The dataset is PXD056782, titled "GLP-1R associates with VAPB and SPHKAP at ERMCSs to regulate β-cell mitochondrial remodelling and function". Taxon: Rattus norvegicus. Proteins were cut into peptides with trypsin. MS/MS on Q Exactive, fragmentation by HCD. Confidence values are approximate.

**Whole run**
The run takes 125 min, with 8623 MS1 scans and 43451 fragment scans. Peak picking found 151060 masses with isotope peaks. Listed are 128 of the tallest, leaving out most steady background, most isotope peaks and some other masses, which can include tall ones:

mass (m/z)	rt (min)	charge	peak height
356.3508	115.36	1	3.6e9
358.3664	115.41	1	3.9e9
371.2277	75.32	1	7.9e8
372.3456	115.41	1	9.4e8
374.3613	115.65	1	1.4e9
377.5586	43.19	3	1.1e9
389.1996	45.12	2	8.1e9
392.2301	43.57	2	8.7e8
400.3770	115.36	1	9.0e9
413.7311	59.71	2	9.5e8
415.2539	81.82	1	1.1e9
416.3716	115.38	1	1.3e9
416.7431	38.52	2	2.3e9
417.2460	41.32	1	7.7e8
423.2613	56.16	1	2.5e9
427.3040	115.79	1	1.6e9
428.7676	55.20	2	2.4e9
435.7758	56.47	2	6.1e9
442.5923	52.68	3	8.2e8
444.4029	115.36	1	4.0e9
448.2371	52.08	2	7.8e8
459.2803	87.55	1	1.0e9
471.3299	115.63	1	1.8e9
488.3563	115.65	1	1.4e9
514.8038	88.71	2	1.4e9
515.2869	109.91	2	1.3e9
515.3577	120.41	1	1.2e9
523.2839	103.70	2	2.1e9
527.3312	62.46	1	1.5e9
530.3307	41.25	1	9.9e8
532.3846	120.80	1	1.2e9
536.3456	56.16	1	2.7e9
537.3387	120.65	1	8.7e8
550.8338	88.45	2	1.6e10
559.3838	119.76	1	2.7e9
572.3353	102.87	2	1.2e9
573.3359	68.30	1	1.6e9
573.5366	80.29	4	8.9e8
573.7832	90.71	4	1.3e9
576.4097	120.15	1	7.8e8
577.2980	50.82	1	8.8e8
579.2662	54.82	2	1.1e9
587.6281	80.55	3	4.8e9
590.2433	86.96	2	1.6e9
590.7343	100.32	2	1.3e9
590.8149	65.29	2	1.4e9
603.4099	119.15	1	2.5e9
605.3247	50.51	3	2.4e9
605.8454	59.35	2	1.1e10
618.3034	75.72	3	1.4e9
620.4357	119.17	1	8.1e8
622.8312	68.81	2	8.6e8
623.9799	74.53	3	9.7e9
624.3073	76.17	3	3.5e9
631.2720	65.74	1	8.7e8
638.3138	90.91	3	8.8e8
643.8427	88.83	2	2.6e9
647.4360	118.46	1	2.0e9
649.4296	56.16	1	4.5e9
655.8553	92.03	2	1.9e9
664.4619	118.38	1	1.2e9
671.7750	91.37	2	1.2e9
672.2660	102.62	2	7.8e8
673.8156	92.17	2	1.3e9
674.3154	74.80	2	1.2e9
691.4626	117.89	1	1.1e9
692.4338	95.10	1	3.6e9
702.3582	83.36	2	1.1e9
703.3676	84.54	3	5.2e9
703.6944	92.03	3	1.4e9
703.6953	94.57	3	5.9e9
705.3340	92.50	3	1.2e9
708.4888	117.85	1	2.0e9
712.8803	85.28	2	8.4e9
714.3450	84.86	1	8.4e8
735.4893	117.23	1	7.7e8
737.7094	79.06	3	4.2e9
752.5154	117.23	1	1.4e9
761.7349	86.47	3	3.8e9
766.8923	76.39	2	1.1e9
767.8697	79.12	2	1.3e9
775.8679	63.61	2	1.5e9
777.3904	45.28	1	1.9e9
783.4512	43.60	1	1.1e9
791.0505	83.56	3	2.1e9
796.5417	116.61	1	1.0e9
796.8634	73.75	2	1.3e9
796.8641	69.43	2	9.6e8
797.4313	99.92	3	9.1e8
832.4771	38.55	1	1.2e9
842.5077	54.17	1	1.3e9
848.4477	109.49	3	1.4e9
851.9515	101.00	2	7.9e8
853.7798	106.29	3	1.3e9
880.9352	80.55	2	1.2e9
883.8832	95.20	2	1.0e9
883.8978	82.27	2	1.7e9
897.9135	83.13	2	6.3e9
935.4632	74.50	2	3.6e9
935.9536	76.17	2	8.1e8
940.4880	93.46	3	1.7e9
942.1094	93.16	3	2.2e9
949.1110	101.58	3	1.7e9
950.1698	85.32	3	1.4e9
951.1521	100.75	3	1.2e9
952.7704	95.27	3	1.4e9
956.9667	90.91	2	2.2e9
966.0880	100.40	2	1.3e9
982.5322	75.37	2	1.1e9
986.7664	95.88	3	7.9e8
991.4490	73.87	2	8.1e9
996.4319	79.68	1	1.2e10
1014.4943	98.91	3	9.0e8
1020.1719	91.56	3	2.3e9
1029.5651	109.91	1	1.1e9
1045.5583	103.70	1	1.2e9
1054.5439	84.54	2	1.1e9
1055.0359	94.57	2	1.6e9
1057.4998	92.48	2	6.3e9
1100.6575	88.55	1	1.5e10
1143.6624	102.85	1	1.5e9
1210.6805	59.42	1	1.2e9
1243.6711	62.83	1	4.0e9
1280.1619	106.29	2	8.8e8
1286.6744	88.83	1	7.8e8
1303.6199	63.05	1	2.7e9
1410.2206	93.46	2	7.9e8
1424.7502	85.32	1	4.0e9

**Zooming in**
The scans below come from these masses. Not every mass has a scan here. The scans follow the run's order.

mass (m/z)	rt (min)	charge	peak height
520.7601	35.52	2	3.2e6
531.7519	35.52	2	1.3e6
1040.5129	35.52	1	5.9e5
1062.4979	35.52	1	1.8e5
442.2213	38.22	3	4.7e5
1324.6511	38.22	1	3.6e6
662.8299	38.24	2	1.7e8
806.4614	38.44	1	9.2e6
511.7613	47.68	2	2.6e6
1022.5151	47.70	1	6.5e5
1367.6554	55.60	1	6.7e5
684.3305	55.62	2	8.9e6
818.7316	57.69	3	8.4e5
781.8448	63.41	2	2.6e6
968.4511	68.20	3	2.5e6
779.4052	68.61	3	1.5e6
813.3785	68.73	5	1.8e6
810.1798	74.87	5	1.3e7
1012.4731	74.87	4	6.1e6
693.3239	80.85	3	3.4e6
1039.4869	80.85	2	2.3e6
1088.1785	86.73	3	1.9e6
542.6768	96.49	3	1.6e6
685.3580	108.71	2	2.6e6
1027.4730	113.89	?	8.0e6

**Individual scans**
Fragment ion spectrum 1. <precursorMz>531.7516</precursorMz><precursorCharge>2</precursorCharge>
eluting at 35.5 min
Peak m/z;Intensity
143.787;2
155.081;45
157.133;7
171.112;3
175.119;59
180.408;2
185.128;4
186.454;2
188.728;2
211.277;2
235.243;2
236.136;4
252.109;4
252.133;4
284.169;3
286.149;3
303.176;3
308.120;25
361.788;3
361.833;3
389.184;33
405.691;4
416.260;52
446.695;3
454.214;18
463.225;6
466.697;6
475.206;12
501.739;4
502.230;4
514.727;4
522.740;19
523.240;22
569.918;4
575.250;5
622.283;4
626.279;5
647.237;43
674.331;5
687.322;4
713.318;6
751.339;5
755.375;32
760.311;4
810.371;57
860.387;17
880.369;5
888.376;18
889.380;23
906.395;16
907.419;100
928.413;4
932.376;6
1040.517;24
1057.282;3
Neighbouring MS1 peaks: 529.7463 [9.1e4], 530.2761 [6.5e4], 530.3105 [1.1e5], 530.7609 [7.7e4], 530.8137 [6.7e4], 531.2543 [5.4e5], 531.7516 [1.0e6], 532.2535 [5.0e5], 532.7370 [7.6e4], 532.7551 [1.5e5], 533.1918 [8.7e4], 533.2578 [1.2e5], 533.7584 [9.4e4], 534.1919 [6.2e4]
Ranked matches:
#1 LGDSHDLQR and a sodium ion in place of a proton (+21.982 Da), position not fixed by the fragments - 0.90
Peak labels:
m/z 171.112: b2
m/z 175.119: y1
m/z 286.149: y2-NH3
m/z 303.176: y2
m/z 308.120: b3
m/z 416.260: y3
m/z 446.695: y7^2
m/z 466.697: y8-NH3^2
m/z 475.206: y8^2
m/z 522.740: prec-H2O^2
m/z 523.240: prec-H2O^2 13C
m/z 647.237: b6
m/z 755.375: y6
m/z 860.387: a8
m/z 888.376: b8
m/z 932.376: y8-NH3

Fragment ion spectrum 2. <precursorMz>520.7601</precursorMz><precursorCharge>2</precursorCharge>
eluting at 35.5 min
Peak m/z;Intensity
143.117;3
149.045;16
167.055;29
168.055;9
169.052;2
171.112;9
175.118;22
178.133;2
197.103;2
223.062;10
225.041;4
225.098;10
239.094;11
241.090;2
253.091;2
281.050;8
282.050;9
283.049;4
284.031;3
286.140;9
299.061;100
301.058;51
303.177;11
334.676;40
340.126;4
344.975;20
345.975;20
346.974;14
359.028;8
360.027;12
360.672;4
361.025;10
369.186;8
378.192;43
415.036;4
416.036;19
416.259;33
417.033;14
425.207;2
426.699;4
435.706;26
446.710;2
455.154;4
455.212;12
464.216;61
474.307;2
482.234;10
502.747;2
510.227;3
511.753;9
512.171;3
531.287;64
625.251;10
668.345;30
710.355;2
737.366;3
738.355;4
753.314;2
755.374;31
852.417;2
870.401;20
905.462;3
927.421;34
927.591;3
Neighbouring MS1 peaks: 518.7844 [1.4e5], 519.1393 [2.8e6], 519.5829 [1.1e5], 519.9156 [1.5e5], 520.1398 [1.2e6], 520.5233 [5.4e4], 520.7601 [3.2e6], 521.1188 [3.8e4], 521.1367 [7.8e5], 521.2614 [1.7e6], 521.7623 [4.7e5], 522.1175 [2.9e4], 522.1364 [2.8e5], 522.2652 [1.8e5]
Against scan 1, this peptide measures about 21.98 Da lighter. Recurring here: scan 1's b2, y1, y2, y3 and y6. Shifted by that mass, divided by the ion's charge: scan 1's b3 to 286.140, b6 to 625.251, y7^2 to 435.706, y8^2 to 464.216.
Ranked matches:
#1 LGDSHDLQR - 0.99
Peak labels:
m/z 143.117: a2
m/z 171.112: b2
m/z 175.118: y1
m/z 197.103: int. SH-CO
m/z 225.098: int. SH
m/z 253.091: int. HD
m/z 286.140: b3
m/z 303.177: y2
m/z 334.676: y5^2
m/z 340.126: int. DSH
m/z 360.672: b7-H2O^2
m/z 369.186: y6-H2O^2
m/z 378.192: y6^2
m/z 416.259: y3
m/z 426.699: y7-H2O^2
m/z 435.706: y7^2
m/z 455.154: int. DSHD
m/z 455.212: y8-H2O^2
m/z 464.216: y8^2
m/z 482.234: a5
m/z 510.227: b5
m/z 511.753: prec-H2O^2
m/z 531.287: y4
m/z 625.251: b6
m/z 668.345: y5
m/z 737.366: y6-H2O
m/z 755.374: y6
m/z 870.401: y7
m/z 927.421: y8

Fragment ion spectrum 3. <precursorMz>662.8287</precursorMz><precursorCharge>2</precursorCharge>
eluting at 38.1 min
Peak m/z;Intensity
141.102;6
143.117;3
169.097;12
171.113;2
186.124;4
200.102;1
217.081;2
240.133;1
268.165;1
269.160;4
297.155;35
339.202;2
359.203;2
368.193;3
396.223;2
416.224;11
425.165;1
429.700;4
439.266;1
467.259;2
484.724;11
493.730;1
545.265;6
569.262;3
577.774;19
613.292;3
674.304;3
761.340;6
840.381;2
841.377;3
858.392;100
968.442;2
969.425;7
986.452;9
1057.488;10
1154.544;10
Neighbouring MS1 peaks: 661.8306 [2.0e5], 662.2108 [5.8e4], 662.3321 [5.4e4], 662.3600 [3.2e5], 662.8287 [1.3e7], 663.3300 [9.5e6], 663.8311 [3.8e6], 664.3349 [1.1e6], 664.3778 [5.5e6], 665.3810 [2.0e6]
Ranked matches:
#1 VAPAQPSEEGPSR - 0.99
Peak labels:
m/z 141.102: int. AP-CO
m/z 143.117: a2
m/z 169.097: int. AP
m/z 171.113: b2
m/z 200.102: int. AQ
m/z 217.081: int. SE
m/z 240.133: int. APA
m/z 268.165: b3
m/z 297.155: int. PAQ
m/z 339.202: b4
m/z 359.203: y3
m/z 368.193: int. APAQ
m/z 416.224: y4
m/z 429.700: y8^2
m/z 439.266: a5
m/z 467.259: b5
m/z 484.724: y9-H2O^2
m/z 493.730: y9^2
m/z 545.265: y5
m/z 569.262: y11-NH3^2
m/z 577.774: y11^2
m/z 613.292: y12^2
m/z 674.304: y6
m/z 761.340: y7
m/z 840.381: y8-H2O
m/z 858.392: y8
m/z 968.442: y9-H2O
m/z 969.425: y9-NH3
m/z 986.452: y9
m/z 1057.488: y10
m/z 1154.544: y11

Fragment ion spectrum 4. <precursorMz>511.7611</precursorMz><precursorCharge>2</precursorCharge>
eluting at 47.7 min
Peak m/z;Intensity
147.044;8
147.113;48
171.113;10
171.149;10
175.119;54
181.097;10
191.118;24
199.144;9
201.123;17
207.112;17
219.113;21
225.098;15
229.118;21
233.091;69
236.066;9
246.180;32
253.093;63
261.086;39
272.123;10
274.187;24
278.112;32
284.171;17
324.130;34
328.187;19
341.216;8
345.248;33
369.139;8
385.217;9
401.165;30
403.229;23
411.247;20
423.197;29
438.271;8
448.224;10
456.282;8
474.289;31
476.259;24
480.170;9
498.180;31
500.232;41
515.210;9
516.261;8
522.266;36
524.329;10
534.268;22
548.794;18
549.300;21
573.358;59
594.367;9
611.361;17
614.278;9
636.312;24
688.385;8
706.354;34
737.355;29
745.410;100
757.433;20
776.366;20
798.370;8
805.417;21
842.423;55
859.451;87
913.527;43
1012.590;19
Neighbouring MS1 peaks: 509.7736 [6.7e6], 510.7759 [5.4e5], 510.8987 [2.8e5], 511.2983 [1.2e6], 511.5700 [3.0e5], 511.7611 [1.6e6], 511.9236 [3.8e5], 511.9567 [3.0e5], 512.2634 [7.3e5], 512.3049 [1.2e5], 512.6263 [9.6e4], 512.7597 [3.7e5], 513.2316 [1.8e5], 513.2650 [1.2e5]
Ranked matches:
#1 YNGDVEVVK - 0.99
Peak labels:
m/z 147.113: y1
m/z 246.180: y2
m/z 261.086: b2-NH3
m/z 272.123: int. GDV
m/z 278.112: b2
m/z 328.187: int. VEV
m/z 345.248: y3
m/z 401.165: int. GDVE
m/z 456.282: y4-H2O
m/z 474.289: y4
m/z 573.358: y5
m/z 688.385: y6
m/z 745.410: y7
m/z 842.423: y8-NH3
m/z 859.451: y8
Likely interfering peptide: KQQMLENQMEVR, charge 3, m/z 511.92; its peaks: y1 175.119, y2 274.187, b3 385.217, y3 403.229, b4 516.261, y4 534.268, y6 776.366

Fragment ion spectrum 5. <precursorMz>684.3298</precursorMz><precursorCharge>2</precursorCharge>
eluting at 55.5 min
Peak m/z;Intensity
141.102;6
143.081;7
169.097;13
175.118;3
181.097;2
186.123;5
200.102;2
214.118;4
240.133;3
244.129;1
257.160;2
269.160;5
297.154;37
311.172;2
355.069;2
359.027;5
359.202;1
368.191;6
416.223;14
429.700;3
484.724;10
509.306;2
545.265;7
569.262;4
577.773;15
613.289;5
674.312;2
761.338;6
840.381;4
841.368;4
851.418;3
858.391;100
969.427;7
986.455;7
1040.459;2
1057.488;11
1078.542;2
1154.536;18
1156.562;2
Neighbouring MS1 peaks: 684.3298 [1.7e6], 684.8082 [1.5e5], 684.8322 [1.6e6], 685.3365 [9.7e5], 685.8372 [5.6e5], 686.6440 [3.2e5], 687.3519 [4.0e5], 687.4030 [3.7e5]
Compared with scan 3, this peptide measures about 43.00 Da heavier. Recurring here: scan 3's y7, y8, y8^2, y9, y10, y11, y11^2 and y12^2. Shifted by that mass: that scan's b2 to 214.118, b3 to 311.172.
Ranked matches:
#1 [Carbamyl]-VAPAQPSEEGPSR - 0.85
Peak labels:
m/z 141.102: int. AP-CO
m/z 143.081: b1
m/z 169.097: int. AP
m/z 175.118: y1
m/z 186.123: a2
m/z 200.102: int. AQ
m/z 214.118: b2
m/z 240.133: int. APA
m/z 297.154: int. PAQ
m/z 311.172: b3
m/z 359.202: y3
m/z 368.191: int. APAQ
m/z 416.223: y4
m/z 429.700: y8^2
m/z 484.724: y9-H2O^2
m/z 545.265: y5
m/z 569.262: y11-NH3^2
m/z 577.773: y11^2
m/z 613.289: y12^2
m/z 674.312: y6
m/z 761.338: y7
m/z 840.381: y8-H2O
m/z 841.368: y8-NH3
m/z 858.391: y8
m/z 969.427: y9-NH3
m/z 986.455: y9
m/z 1040.459: y10-NH3
m/z 1057.488: y10
m/z 1154.536: y11

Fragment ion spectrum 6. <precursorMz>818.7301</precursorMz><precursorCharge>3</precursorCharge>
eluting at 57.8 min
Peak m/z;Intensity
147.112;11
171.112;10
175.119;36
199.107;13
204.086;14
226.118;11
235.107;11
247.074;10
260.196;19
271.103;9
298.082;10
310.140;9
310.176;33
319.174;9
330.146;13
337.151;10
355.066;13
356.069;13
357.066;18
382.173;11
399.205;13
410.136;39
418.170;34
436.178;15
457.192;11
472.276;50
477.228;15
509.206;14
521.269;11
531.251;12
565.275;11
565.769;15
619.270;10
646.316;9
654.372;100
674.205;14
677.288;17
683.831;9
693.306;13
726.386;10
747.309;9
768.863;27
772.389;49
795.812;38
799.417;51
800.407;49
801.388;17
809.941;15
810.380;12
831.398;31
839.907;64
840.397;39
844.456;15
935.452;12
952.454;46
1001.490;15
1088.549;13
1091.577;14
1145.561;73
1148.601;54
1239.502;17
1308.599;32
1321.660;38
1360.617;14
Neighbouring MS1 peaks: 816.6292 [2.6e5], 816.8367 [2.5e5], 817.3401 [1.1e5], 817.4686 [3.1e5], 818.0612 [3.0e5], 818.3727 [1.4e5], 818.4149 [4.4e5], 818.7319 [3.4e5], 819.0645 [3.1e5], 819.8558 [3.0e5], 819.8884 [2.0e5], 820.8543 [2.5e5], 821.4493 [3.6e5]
Ranked matches:
#1 FSNSIPQPHSGNSAAGTPTEPDLK via the M+2 peak - 0.90
Peak labels:
m/z 147.112: y1
m/z 235.107: b2
m/z 260.196: y2
m/z 418.170: b4-H2O
m/z 436.178: b4
m/z 472.276: y4
m/z 531.251: b5-H2O
m/z 646.316: b6
m/z 799.417: y7
m/z 831.398: y17-NH3^2
m/z 839.907: y17^2
m/z 952.454: y19^2

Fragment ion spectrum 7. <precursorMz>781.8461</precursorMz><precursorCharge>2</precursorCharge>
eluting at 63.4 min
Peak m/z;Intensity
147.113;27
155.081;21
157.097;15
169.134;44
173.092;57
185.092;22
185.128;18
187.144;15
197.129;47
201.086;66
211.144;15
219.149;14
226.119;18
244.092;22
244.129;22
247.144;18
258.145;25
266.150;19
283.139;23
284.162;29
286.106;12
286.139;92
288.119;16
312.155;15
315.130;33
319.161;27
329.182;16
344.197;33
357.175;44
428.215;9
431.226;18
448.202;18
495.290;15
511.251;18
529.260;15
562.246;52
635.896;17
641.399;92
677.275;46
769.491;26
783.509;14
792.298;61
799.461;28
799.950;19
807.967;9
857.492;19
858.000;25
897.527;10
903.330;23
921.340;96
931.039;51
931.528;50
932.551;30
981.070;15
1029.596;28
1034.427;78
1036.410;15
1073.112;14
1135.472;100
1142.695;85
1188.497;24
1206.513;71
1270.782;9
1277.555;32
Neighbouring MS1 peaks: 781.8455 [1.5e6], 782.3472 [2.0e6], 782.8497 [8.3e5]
Ranked matches:
#1 GDIAATLEDDNEGDK - 0.99
Peak labels:
m/z 147.113: y1
m/z 155.081: int. AT-H2O
m/z 173.092: int. AT
m/z 185.128: int. IA
m/z 244.092: int. NE
m/z 244.129: y2-H2O
m/z 258.145: a3
m/z 286.139: b3
m/z 319.161: y3
m/z 329.182: a4
m/z 357.175: b4
m/z 428.215: b5
m/z 448.202: y4
m/z 511.251: b6-H2O
m/z 529.260: b6
m/z 562.246: y5
m/z 677.275: y6
m/z 792.298: y7
m/z 903.330: y8-H2O
m/z 921.340: y8
m/z 1034.427: y9
m/z 1135.472: y10
m/z 1188.497: y11-H2O
m/z 1206.513: y11
m/z 1277.555: y12

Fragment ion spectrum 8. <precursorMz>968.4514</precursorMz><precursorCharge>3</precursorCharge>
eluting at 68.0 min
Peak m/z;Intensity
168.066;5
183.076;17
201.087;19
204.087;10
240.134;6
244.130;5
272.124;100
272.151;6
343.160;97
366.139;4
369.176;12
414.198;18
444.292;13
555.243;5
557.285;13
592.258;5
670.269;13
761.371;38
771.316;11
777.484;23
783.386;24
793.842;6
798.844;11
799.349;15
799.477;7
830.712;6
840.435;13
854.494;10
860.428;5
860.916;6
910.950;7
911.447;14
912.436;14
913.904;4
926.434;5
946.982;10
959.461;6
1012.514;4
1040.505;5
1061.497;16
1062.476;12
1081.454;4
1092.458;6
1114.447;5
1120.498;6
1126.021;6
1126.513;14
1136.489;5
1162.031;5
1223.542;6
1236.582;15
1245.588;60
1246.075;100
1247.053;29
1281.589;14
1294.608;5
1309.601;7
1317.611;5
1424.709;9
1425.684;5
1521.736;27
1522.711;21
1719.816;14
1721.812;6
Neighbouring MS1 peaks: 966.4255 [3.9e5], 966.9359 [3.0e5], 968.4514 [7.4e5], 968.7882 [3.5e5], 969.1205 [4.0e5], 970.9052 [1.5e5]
Ranked matches:
#1 [Acetyl]-SAAAAPAAEGEDTPTPPASEKEPEMPGPR - 0.99
Peak labels:
m/z 183.076: b2-H2O
m/z 201.087: b2
m/z 240.134: int. AAP
m/z 244.130: a3
m/z 272.124: b3
m/z 343.160: b4
m/z 369.176: int. PAAE
m/z 414.198: b5
m/z 555.243: int. PAAEGE
m/z 557.285: y5
m/z 761.371: y14^2
m/z 783.386: y7
m/z 860.428: y16^2
m/z 910.950: y17^2
m/z 911.447: y17^2 13C
m/z 912.436: y8
m/z 959.461: y18-H2O^2
m/z 1040.505: y9
m/z 1061.497: y20^2
m/z 1126.021: y21^2
m/z 1126.513: y21^2 13C
m/z 1236.582: y24-H2O^2
m/z 1245.588: y24^2
m/z 1309.601: y12-H2O
m/z 1424.709: y13
m/z 1521.736: y14
m/z 1719.816: y16

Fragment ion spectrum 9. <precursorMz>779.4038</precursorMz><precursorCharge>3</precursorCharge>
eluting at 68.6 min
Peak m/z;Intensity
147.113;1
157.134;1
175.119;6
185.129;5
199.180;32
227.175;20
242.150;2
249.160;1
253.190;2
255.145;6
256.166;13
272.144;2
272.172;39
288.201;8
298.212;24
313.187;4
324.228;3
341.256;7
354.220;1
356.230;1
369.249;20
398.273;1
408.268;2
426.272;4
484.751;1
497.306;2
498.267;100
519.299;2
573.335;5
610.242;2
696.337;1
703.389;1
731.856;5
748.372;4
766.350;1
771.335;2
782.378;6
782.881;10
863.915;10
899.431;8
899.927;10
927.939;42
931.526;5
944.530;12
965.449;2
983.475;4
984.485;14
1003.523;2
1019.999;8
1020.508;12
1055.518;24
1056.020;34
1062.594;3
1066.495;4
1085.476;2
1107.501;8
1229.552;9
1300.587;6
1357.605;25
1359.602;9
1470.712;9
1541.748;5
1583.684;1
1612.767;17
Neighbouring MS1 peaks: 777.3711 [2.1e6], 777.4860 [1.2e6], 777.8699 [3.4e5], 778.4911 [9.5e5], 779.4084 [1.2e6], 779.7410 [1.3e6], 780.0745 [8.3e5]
Ranked matches:
#1 LIAALGAYTAQRPPGENDPEPR - 0.99
Peak labels:
m/z 157.134: int. IA-CO
m/z 175.119: y1
m/z 185.129: int. IA
m/z 199.180: a2
m/z 227.175: b2
m/z 242.150: int. ALG
m/z 255.145: y2-NH3
m/z 256.166: int. IAA
m/z 272.172: y2
m/z 298.212: b3
m/z 313.187: int. AALG
m/z 341.256: a4
m/z 369.249: b4
m/z 498.267: y4
m/z 610.242: int. PPGEND
m/z 696.337: y12^2
m/z 731.856: y13^2
m/z 782.378: y14^2
m/z 782.881: y14^2 13C
m/z 863.915: y15^2
m/z 899.431: y16^2
m/z 899.927: y16^2 13C
m/z 927.939: y17^2
m/z 984.485: y18^2
m/z 1019.999: y19^2
m/z 1020.508: y19^2 13C
m/z 1055.518: y20^2
m/z 1056.020: y20^2 13C
m/z 1107.501: y10

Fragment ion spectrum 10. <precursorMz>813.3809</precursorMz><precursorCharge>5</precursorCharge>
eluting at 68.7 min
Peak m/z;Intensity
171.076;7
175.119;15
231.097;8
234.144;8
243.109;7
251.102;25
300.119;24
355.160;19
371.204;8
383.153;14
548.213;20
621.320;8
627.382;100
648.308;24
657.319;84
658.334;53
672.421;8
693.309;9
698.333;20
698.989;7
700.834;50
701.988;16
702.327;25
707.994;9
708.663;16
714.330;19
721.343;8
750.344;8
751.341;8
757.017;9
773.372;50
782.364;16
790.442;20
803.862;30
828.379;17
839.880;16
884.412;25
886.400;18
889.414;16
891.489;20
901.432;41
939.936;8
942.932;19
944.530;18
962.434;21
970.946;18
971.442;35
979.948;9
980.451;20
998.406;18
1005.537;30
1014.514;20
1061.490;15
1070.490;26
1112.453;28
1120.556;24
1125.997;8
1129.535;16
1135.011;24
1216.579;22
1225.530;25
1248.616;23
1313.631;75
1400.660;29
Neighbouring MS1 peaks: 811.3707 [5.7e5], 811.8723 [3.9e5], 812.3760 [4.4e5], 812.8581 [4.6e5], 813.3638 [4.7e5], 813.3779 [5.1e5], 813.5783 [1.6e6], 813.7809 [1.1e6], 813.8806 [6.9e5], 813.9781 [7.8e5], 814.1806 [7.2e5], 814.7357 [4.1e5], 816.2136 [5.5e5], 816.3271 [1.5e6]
Ranked matches:
#1 QSPDHPTVGAGM[Oxidation]LHITENGPTEVDYSPSDIQDSSLSHK - 0.90
Peak labels:
m/z 231.097: int. TE
m/z 251.102: int. YS
m/z 300.119: int. SPD
m/z 371.204: y3
m/z 548.213: b5-NH3
m/z 648.308: y12-H2O^2
m/z 657.319: y12^2
m/z 700.834: y13^2
m/z 702.327: y19^3
m/z 714.330: b14-NH3^2
m/z 721.343: y20^3
m/z 773.372: y7
m/z 782.364: y14^2
m/z 839.880: y15^2
m/z 884.412: y8-NH3
m/z 889.414: y16^2
m/z 901.432: y8
m/z 942.932: b18-NH3^2
m/z 970.946: b19-H2O^2
m/z 971.442: b19-NH3^2
m/z 979.948: b19^2
m/z 980.451: b19^2 13C
m/z 1014.514: y9
m/z 1070.490: b21-NH3^2
m/z 1129.535: y10
m/z 1135.011: b22-NH3^2
m/z 1216.579: y11
m/z 1313.631: y12
m/z 1400.660: y13

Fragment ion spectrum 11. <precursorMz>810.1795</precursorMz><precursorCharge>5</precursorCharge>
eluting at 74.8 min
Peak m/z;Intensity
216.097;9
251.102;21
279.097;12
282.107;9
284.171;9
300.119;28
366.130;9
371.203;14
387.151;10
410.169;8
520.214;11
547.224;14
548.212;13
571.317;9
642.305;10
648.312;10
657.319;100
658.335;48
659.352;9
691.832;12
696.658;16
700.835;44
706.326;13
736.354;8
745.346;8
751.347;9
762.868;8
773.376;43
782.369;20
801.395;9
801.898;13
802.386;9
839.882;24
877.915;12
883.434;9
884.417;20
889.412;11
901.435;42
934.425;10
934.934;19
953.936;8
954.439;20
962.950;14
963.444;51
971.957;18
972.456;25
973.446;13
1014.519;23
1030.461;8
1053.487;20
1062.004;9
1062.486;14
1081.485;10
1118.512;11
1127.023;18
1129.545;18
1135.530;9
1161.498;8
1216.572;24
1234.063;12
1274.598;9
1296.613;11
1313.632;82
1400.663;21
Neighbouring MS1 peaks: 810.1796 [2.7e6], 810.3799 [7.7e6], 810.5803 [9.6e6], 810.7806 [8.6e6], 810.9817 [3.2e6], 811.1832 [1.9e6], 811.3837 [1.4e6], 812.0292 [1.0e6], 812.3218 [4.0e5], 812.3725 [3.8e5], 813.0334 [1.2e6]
Compared with scan 10, the neutral mass is about 16.01 Da lighter. The peaks in common include that scan's y11, y12, y12^2, y13, y13^2, y14^2, y15^2 and y16^2. Shifted by that mass, divided by the ion's charge: that scan's b19^2 to 971.957.
Ranked matches:
#1 QSPDHPTVGAGMLHITENGPTEVDYSPSDIQDSSLSHK - 0.90
Peak labels:
m/z 216.097: b2
m/z 251.102: int. YS
m/z 279.097: int. DY
m/z 282.107: int. SPD-H2O
m/z 284.171: y2
m/z 300.119: int. SPD
m/z 366.130: int. DYS
m/z 371.203: y3
m/z 387.151: int. SPSD
m/z 410.169: b4-H2O
m/z 547.224: b5-H2O
m/z 548.212: b5-NH3
m/z 571.317: y5
m/z 648.312: b19^3
m/z 657.319: y12^2
m/z 691.832: y13-H2O^2
m/z 700.835: y13^2
m/z 706.326: b14-NH3^2
m/z 762.868: b15-NH3^2
m/z 773.376: y7
m/z 782.369: y14^2
m/z 839.882: y15^2
m/z 877.915: b17-NH3^2
m/z 883.434: y8-H2O
m/z 884.417: y8-NH3
m/z 889.412: y16^2
m/z 901.435: y8
m/z 934.934: b18-NH3^2
m/z 953.936: y17^2
m/z 962.950: b19-H2O^2
m/z 963.444: b19-NH3^2
m/z 971.957: b19^2
m/z 972.456: b10-H2O
m/z 973.446: b28^3
m/z 1014.519: y9
m/z 1030.461: b11-NH3
m/z 1062.004: b21-H2O^2
m/z 1062.486: y30^3
m/z 1081.485: y20^2
m/z 1127.023: b22-NH3^2
m/z 1129.545: y10
m/z 1135.530: b22^2
m/z 1161.498: b12-NH3
m/z 1216.572: y11
m/z 1234.063: b24-NH3^2
m/z 1296.613: y12-NH3
m/z 1313.632: y12
m/z 1400.663: y13

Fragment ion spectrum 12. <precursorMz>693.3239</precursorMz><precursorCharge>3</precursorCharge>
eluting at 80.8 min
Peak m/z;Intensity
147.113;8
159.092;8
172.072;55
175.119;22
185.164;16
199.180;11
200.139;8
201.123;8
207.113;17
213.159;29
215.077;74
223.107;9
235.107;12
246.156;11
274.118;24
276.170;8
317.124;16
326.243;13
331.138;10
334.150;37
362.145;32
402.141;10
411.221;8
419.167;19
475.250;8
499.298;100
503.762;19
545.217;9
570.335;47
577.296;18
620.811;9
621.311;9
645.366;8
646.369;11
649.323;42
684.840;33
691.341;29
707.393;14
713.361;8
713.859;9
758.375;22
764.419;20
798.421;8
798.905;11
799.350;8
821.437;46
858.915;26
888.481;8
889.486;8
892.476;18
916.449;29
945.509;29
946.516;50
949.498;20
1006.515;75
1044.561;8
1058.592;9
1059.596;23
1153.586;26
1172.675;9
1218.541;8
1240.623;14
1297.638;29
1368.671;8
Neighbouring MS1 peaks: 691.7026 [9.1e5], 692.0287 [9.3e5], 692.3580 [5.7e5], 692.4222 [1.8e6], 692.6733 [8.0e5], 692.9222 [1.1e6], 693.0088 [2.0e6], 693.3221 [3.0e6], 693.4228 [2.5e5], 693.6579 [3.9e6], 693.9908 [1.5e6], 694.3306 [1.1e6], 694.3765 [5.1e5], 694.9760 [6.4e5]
Ranked matches:
#1 [Carbamyl]-GNFGGSFAGSFGGAGGHAPGVAR - 0.85
Peak labels:
m/z 175.119: y1
m/z 207.113: int. SF-CO
m/z 215.077: b2
m/z 235.107: int. SF
m/z 246.156: y2
m/z 334.150: a3
m/z 362.145: b3
m/z 402.141: b4-NH3
m/z 411.221: y9^2
m/z 419.167: b4
m/z 475.250: y11^2
m/z 499.298: y5
m/z 503.762: y12^2
m/z 570.335: y6
m/z 577.296: y13^2
m/z 620.811: y14^2
m/z 621.311: y14^2 13C
m/z 649.323: y15^2
m/z 684.840: y16^2
m/z 707.393: y7
m/z 758.375: y17^2
m/z 764.419: y8
m/z 821.437: y9
m/z 858.915: y20^2
m/z 892.476: y10
m/z 949.498: y11
m/z 1006.515: y12
m/z 1153.586: y13
m/z 1240.623: y14
m/z 1297.638: y15
m/z 1368.671: y16

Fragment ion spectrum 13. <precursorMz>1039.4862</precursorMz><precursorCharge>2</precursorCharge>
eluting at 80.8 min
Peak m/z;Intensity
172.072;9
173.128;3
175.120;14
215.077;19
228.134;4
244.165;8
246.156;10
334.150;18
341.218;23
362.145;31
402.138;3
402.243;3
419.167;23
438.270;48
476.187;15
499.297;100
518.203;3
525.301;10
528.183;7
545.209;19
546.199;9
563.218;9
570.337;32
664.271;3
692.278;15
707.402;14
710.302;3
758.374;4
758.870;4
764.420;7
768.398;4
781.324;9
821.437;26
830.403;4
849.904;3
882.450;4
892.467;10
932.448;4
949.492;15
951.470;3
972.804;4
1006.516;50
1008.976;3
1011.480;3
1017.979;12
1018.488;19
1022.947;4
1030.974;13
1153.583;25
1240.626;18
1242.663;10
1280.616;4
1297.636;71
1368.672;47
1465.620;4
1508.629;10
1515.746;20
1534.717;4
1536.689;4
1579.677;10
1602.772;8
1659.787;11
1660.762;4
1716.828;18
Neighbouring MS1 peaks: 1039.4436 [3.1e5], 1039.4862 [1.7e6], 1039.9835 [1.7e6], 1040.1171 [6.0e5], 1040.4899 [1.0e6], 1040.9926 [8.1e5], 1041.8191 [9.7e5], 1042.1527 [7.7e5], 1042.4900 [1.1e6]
Same neutral mass as scan 12, in a different charge state and at about the same time. Shared peaks include that scan's y10, y11, y12, y13, y14, y15, y16 and y17^2.
Ranked matches:
#1 [Carbamyl]-GNFGGSFAGSFGGAGGHAPGVAR - 0.85
Peak labels:
m/z 175.120: y1
m/z 215.077: b2
m/z 228.134: int. GVA
m/z 246.156: y2
m/z 334.150: a3
m/z 362.145: b3
m/z 402.138: b4-NH3
m/z 402.243: y4
m/z 419.167: b4
m/z 476.187: b5
m/z 499.297: y5
m/z 545.209: b6-H2O
m/z 546.199: b6-NH3
m/z 563.218: b6
m/z 570.337: y6
m/z 692.278: b7-H2O
m/z 707.402: y7
m/z 758.374: y17^2
m/z 758.870: y17^2 13C
m/z 764.420: y8
m/z 781.324: b8
m/z 821.437: y9
m/z 830.403: y19^2
m/z 849.904: y20-H2O^2
m/z 892.467: y10
m/z 932.448: y21^2
m/z 949.492: y11
m/z 1006.516: y12
m/z 1030.974: prec-NH3^2
m/z 1153.583: y13
m/z 1240.626: y14
m/z 1280.616: y15-NH3
m/z 1297.636: y15
m/z 1368.672: y16
m/z 1508.629: b17
m/z 1515.746: y17
m/z 1579.677: b18
m/z 1602.772: y18
m/z 1659.787: y19
m/z 1716.828: y20

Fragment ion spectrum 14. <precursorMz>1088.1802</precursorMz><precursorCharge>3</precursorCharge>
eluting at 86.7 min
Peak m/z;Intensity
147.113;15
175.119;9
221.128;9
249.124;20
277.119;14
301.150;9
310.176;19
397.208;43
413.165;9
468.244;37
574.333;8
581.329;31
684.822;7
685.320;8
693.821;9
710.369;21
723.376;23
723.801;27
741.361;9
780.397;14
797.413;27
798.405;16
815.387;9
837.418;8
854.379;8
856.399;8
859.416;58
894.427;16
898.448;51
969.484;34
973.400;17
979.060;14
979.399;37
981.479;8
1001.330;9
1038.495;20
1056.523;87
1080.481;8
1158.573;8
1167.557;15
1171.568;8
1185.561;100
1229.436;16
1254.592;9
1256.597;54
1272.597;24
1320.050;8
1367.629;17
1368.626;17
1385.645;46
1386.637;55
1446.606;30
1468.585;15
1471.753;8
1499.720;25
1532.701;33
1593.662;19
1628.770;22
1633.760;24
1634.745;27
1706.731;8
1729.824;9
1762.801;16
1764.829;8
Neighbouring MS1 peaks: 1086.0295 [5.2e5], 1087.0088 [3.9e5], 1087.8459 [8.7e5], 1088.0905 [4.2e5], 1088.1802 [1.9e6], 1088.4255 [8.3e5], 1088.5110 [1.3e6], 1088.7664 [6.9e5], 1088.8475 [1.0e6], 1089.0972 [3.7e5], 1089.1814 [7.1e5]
Ranked matches:
#1 TAQLTHAGGGSGFSGGLETFEAESATSELASYK via the M+1 peak - 0.99
Peak labels:
m/z 147.113: y1
m/z 221.128: int. TF-CO
m/z 249.124: int. TF
m/z 277.119: int. FE
m/z 301.150: b3
m/z 310.176: y2
m/z 397.208: y3
m/z 468.244: y4
m/z 581.329: y5
m/z 684.822: b16-H2O^2
m/z 685.320: b16-H2O^2 13C
m/z 693.821: b16^2
m/z 710.369: y6
m/z 723.376: b7
m/z 741.361: b17-H2O^2
m/z 780.397: b8
m/z 797.413: y7
m/z 837.418: b9
m/z 856.399: b19-H2O^2
m/z 898.448: y8
m/z 969.484: y9
m/z 981.479: b11
m/z 1038.495: b12
m/z 1056.523: y10
m/z 1167.557: b13-H2O
m/z 1185.561: b13
m/z 1254.592: b14-H2O
m/z 1256.597: y12
m/z 1272.597: b14
m/z 1367.629: y13-H2O
m/z 1368.626: b16-H2O
m/z 1385.645: y13
m/z 1386.637: b16
m/z 1499.720: b17
m/z 1532.701: y14
m/z 1628.770: b18
m/z 1633.760: y15
m/z 1729.824: b19
m/z 1762.801: y16

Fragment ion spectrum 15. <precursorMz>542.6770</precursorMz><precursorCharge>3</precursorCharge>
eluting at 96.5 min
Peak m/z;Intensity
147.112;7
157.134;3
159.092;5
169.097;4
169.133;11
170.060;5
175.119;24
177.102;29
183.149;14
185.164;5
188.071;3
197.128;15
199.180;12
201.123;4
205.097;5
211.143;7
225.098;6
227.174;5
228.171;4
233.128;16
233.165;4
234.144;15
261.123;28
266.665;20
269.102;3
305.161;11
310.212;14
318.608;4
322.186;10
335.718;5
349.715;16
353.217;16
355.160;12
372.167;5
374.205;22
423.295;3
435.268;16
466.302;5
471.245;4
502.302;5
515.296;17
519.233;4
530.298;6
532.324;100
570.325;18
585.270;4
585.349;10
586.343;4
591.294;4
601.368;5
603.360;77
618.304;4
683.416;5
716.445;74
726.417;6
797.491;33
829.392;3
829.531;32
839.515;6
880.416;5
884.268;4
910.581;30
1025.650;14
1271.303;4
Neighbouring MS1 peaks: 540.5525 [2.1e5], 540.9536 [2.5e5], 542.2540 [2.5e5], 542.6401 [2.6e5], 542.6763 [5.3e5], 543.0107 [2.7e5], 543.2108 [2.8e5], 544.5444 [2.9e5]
Ranked matches:
#1 VKPYLPVIIAPLFR - 0.99
Peak labels:
m/z 169.097: int. AP
m/z 169.133: int. PV-CO
m/z 175.119: y1
m/z 197.128: int. PV
m/z 199.180: int. II-CO
m/z 211.143: b2-NH3
m/z 227.174: int. II
m/z 228.171: b2
m/z 233.128: int. PY-CO
m/z 261.123: int. PY
m/z 266.665: y4^2
m/z 305.161: y2-NH3
m/z 310.212: int. LPV
m/z 322.186: y2
m/z 349.715: b6^2
m/z 374.205: int. PYL
m/z 423.295: int. LPVI
m/z 435.268: y3
m/z 502.302: int. KPYL
m/z 515.296: y4-NH3
m/z 532.324: y4
m/z 570.325: int. PYLPV
m/z 601.368: b5
m/z 603.360: y5
m/z 683.416: int. PYLPVI
m/z 716.445: y6
m/z 797.491: b7
m/z 829.531: y7
m/z 910.581: b8
m/z 1025.650: y9

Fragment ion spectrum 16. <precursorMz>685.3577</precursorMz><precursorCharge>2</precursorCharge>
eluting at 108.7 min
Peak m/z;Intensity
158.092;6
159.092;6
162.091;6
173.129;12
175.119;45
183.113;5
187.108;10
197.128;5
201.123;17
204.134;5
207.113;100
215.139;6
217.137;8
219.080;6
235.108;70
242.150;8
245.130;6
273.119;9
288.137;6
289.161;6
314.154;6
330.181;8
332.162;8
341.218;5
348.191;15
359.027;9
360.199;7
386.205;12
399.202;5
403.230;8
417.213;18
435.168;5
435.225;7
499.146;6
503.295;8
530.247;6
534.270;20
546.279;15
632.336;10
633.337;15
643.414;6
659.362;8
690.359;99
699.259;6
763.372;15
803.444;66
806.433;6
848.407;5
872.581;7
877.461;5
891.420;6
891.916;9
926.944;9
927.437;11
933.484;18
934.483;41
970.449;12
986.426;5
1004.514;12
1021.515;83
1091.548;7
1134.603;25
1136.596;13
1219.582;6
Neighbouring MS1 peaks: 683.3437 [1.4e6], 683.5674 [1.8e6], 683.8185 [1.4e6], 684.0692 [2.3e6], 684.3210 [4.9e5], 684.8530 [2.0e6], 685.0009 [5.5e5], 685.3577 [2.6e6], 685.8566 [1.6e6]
Ranked matches:
#1 SFLSMIGVMLDR via the M+1 peak - 0.99
Peak labels:
m/z 158.092: y1-NH3
m/z 173.129: int. LS-CO
m/z 175.119: y1
m/z 183.113: int. LS-H2O
m/z 201.123: int. LS
m/z 207.113: a2
m/z 217.137: int. MI-CO
m/z 219.080: int. SM
m/z 235.108: b2
m/z 245.130: int. MI
m/z 273.119: y2-NH3
m/z 288.137: int. GVM
m/z 314.154: int. LSM-H2O
m/z 330.181: b3-H2O
m/z 332.162: int. LSM
m/z 348.191: b3
m/z 386.205: y3-NH3
m/z 403.230: y3
m/z 417.213: b4-H2O
m/z 435.225: b4
m/z 534.270: y4
m/z 632.336: y11-H2O^2
m/z 633.337: y5
m/z 690.359: y6
m/z 803.444: y7
m/z 934.483: y8
m/z 1021.515: y9
m/z 1134.603: y10

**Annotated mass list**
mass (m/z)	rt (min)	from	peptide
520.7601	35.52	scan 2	LGDSHDLQR
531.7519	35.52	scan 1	LGDSHDLQR + a sodium ion in place of a proton (+21.982 Da) (site open)
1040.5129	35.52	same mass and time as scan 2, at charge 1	LGDSHDLQR
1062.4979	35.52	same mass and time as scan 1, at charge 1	LGDSHDLQR, carrying a sodium ion in place of a proton (+21.982 Da) at an undetermined site
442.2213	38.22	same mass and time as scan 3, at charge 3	VAPAQPSEEGPSR
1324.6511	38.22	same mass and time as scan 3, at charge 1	VAPAQPSEEGPSR
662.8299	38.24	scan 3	VAPAQPSEEGPSR
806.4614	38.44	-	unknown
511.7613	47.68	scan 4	YNGDVEVVK
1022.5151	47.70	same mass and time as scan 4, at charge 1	YNGDVEVVK
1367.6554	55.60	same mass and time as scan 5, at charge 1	[Carbamyl]-VAPAQPSEEGPSR
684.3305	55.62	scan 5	[Carbamyl]-VAPAQPSEEGPSR
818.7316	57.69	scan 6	FSNSIPQPHSGNSAAGTPTEPDLK via the M+2 peak
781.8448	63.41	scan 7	GDIAATLEDDNEGDK
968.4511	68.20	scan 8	[Acetyl]-SAAAAPAAEGEDTPTPPASEKEPEMPGPR
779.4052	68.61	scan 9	LIAALGAYTAQRPPGENDPEPR
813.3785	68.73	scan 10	QSPDHPTVGAGM[Oxidation]LHITENGPTEVDYSPSDIQDSSLSHK
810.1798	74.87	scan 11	QSPDHPTVGAGMLHITENGPTEVDYSPSDIQDSSLSHK
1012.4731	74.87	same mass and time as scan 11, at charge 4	QSPDHPTVGAGMLHITENGPTEVDYSPSDIQDSSLSHK
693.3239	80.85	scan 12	[Carbamyl]-GNFGGSFAGSFGGAGGHAPGVAR
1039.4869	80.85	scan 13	[Carbamyl]-GNFGGSFAGSFGGAGGHAPGVAR
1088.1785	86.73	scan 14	TAQLTHAGGGSGFSGGLETFEAESATSELASYK via the M+1 peak
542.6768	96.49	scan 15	VKPYLPVIIAPLFR
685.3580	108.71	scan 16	SFLSMIGVMLDR via the M+1 peak
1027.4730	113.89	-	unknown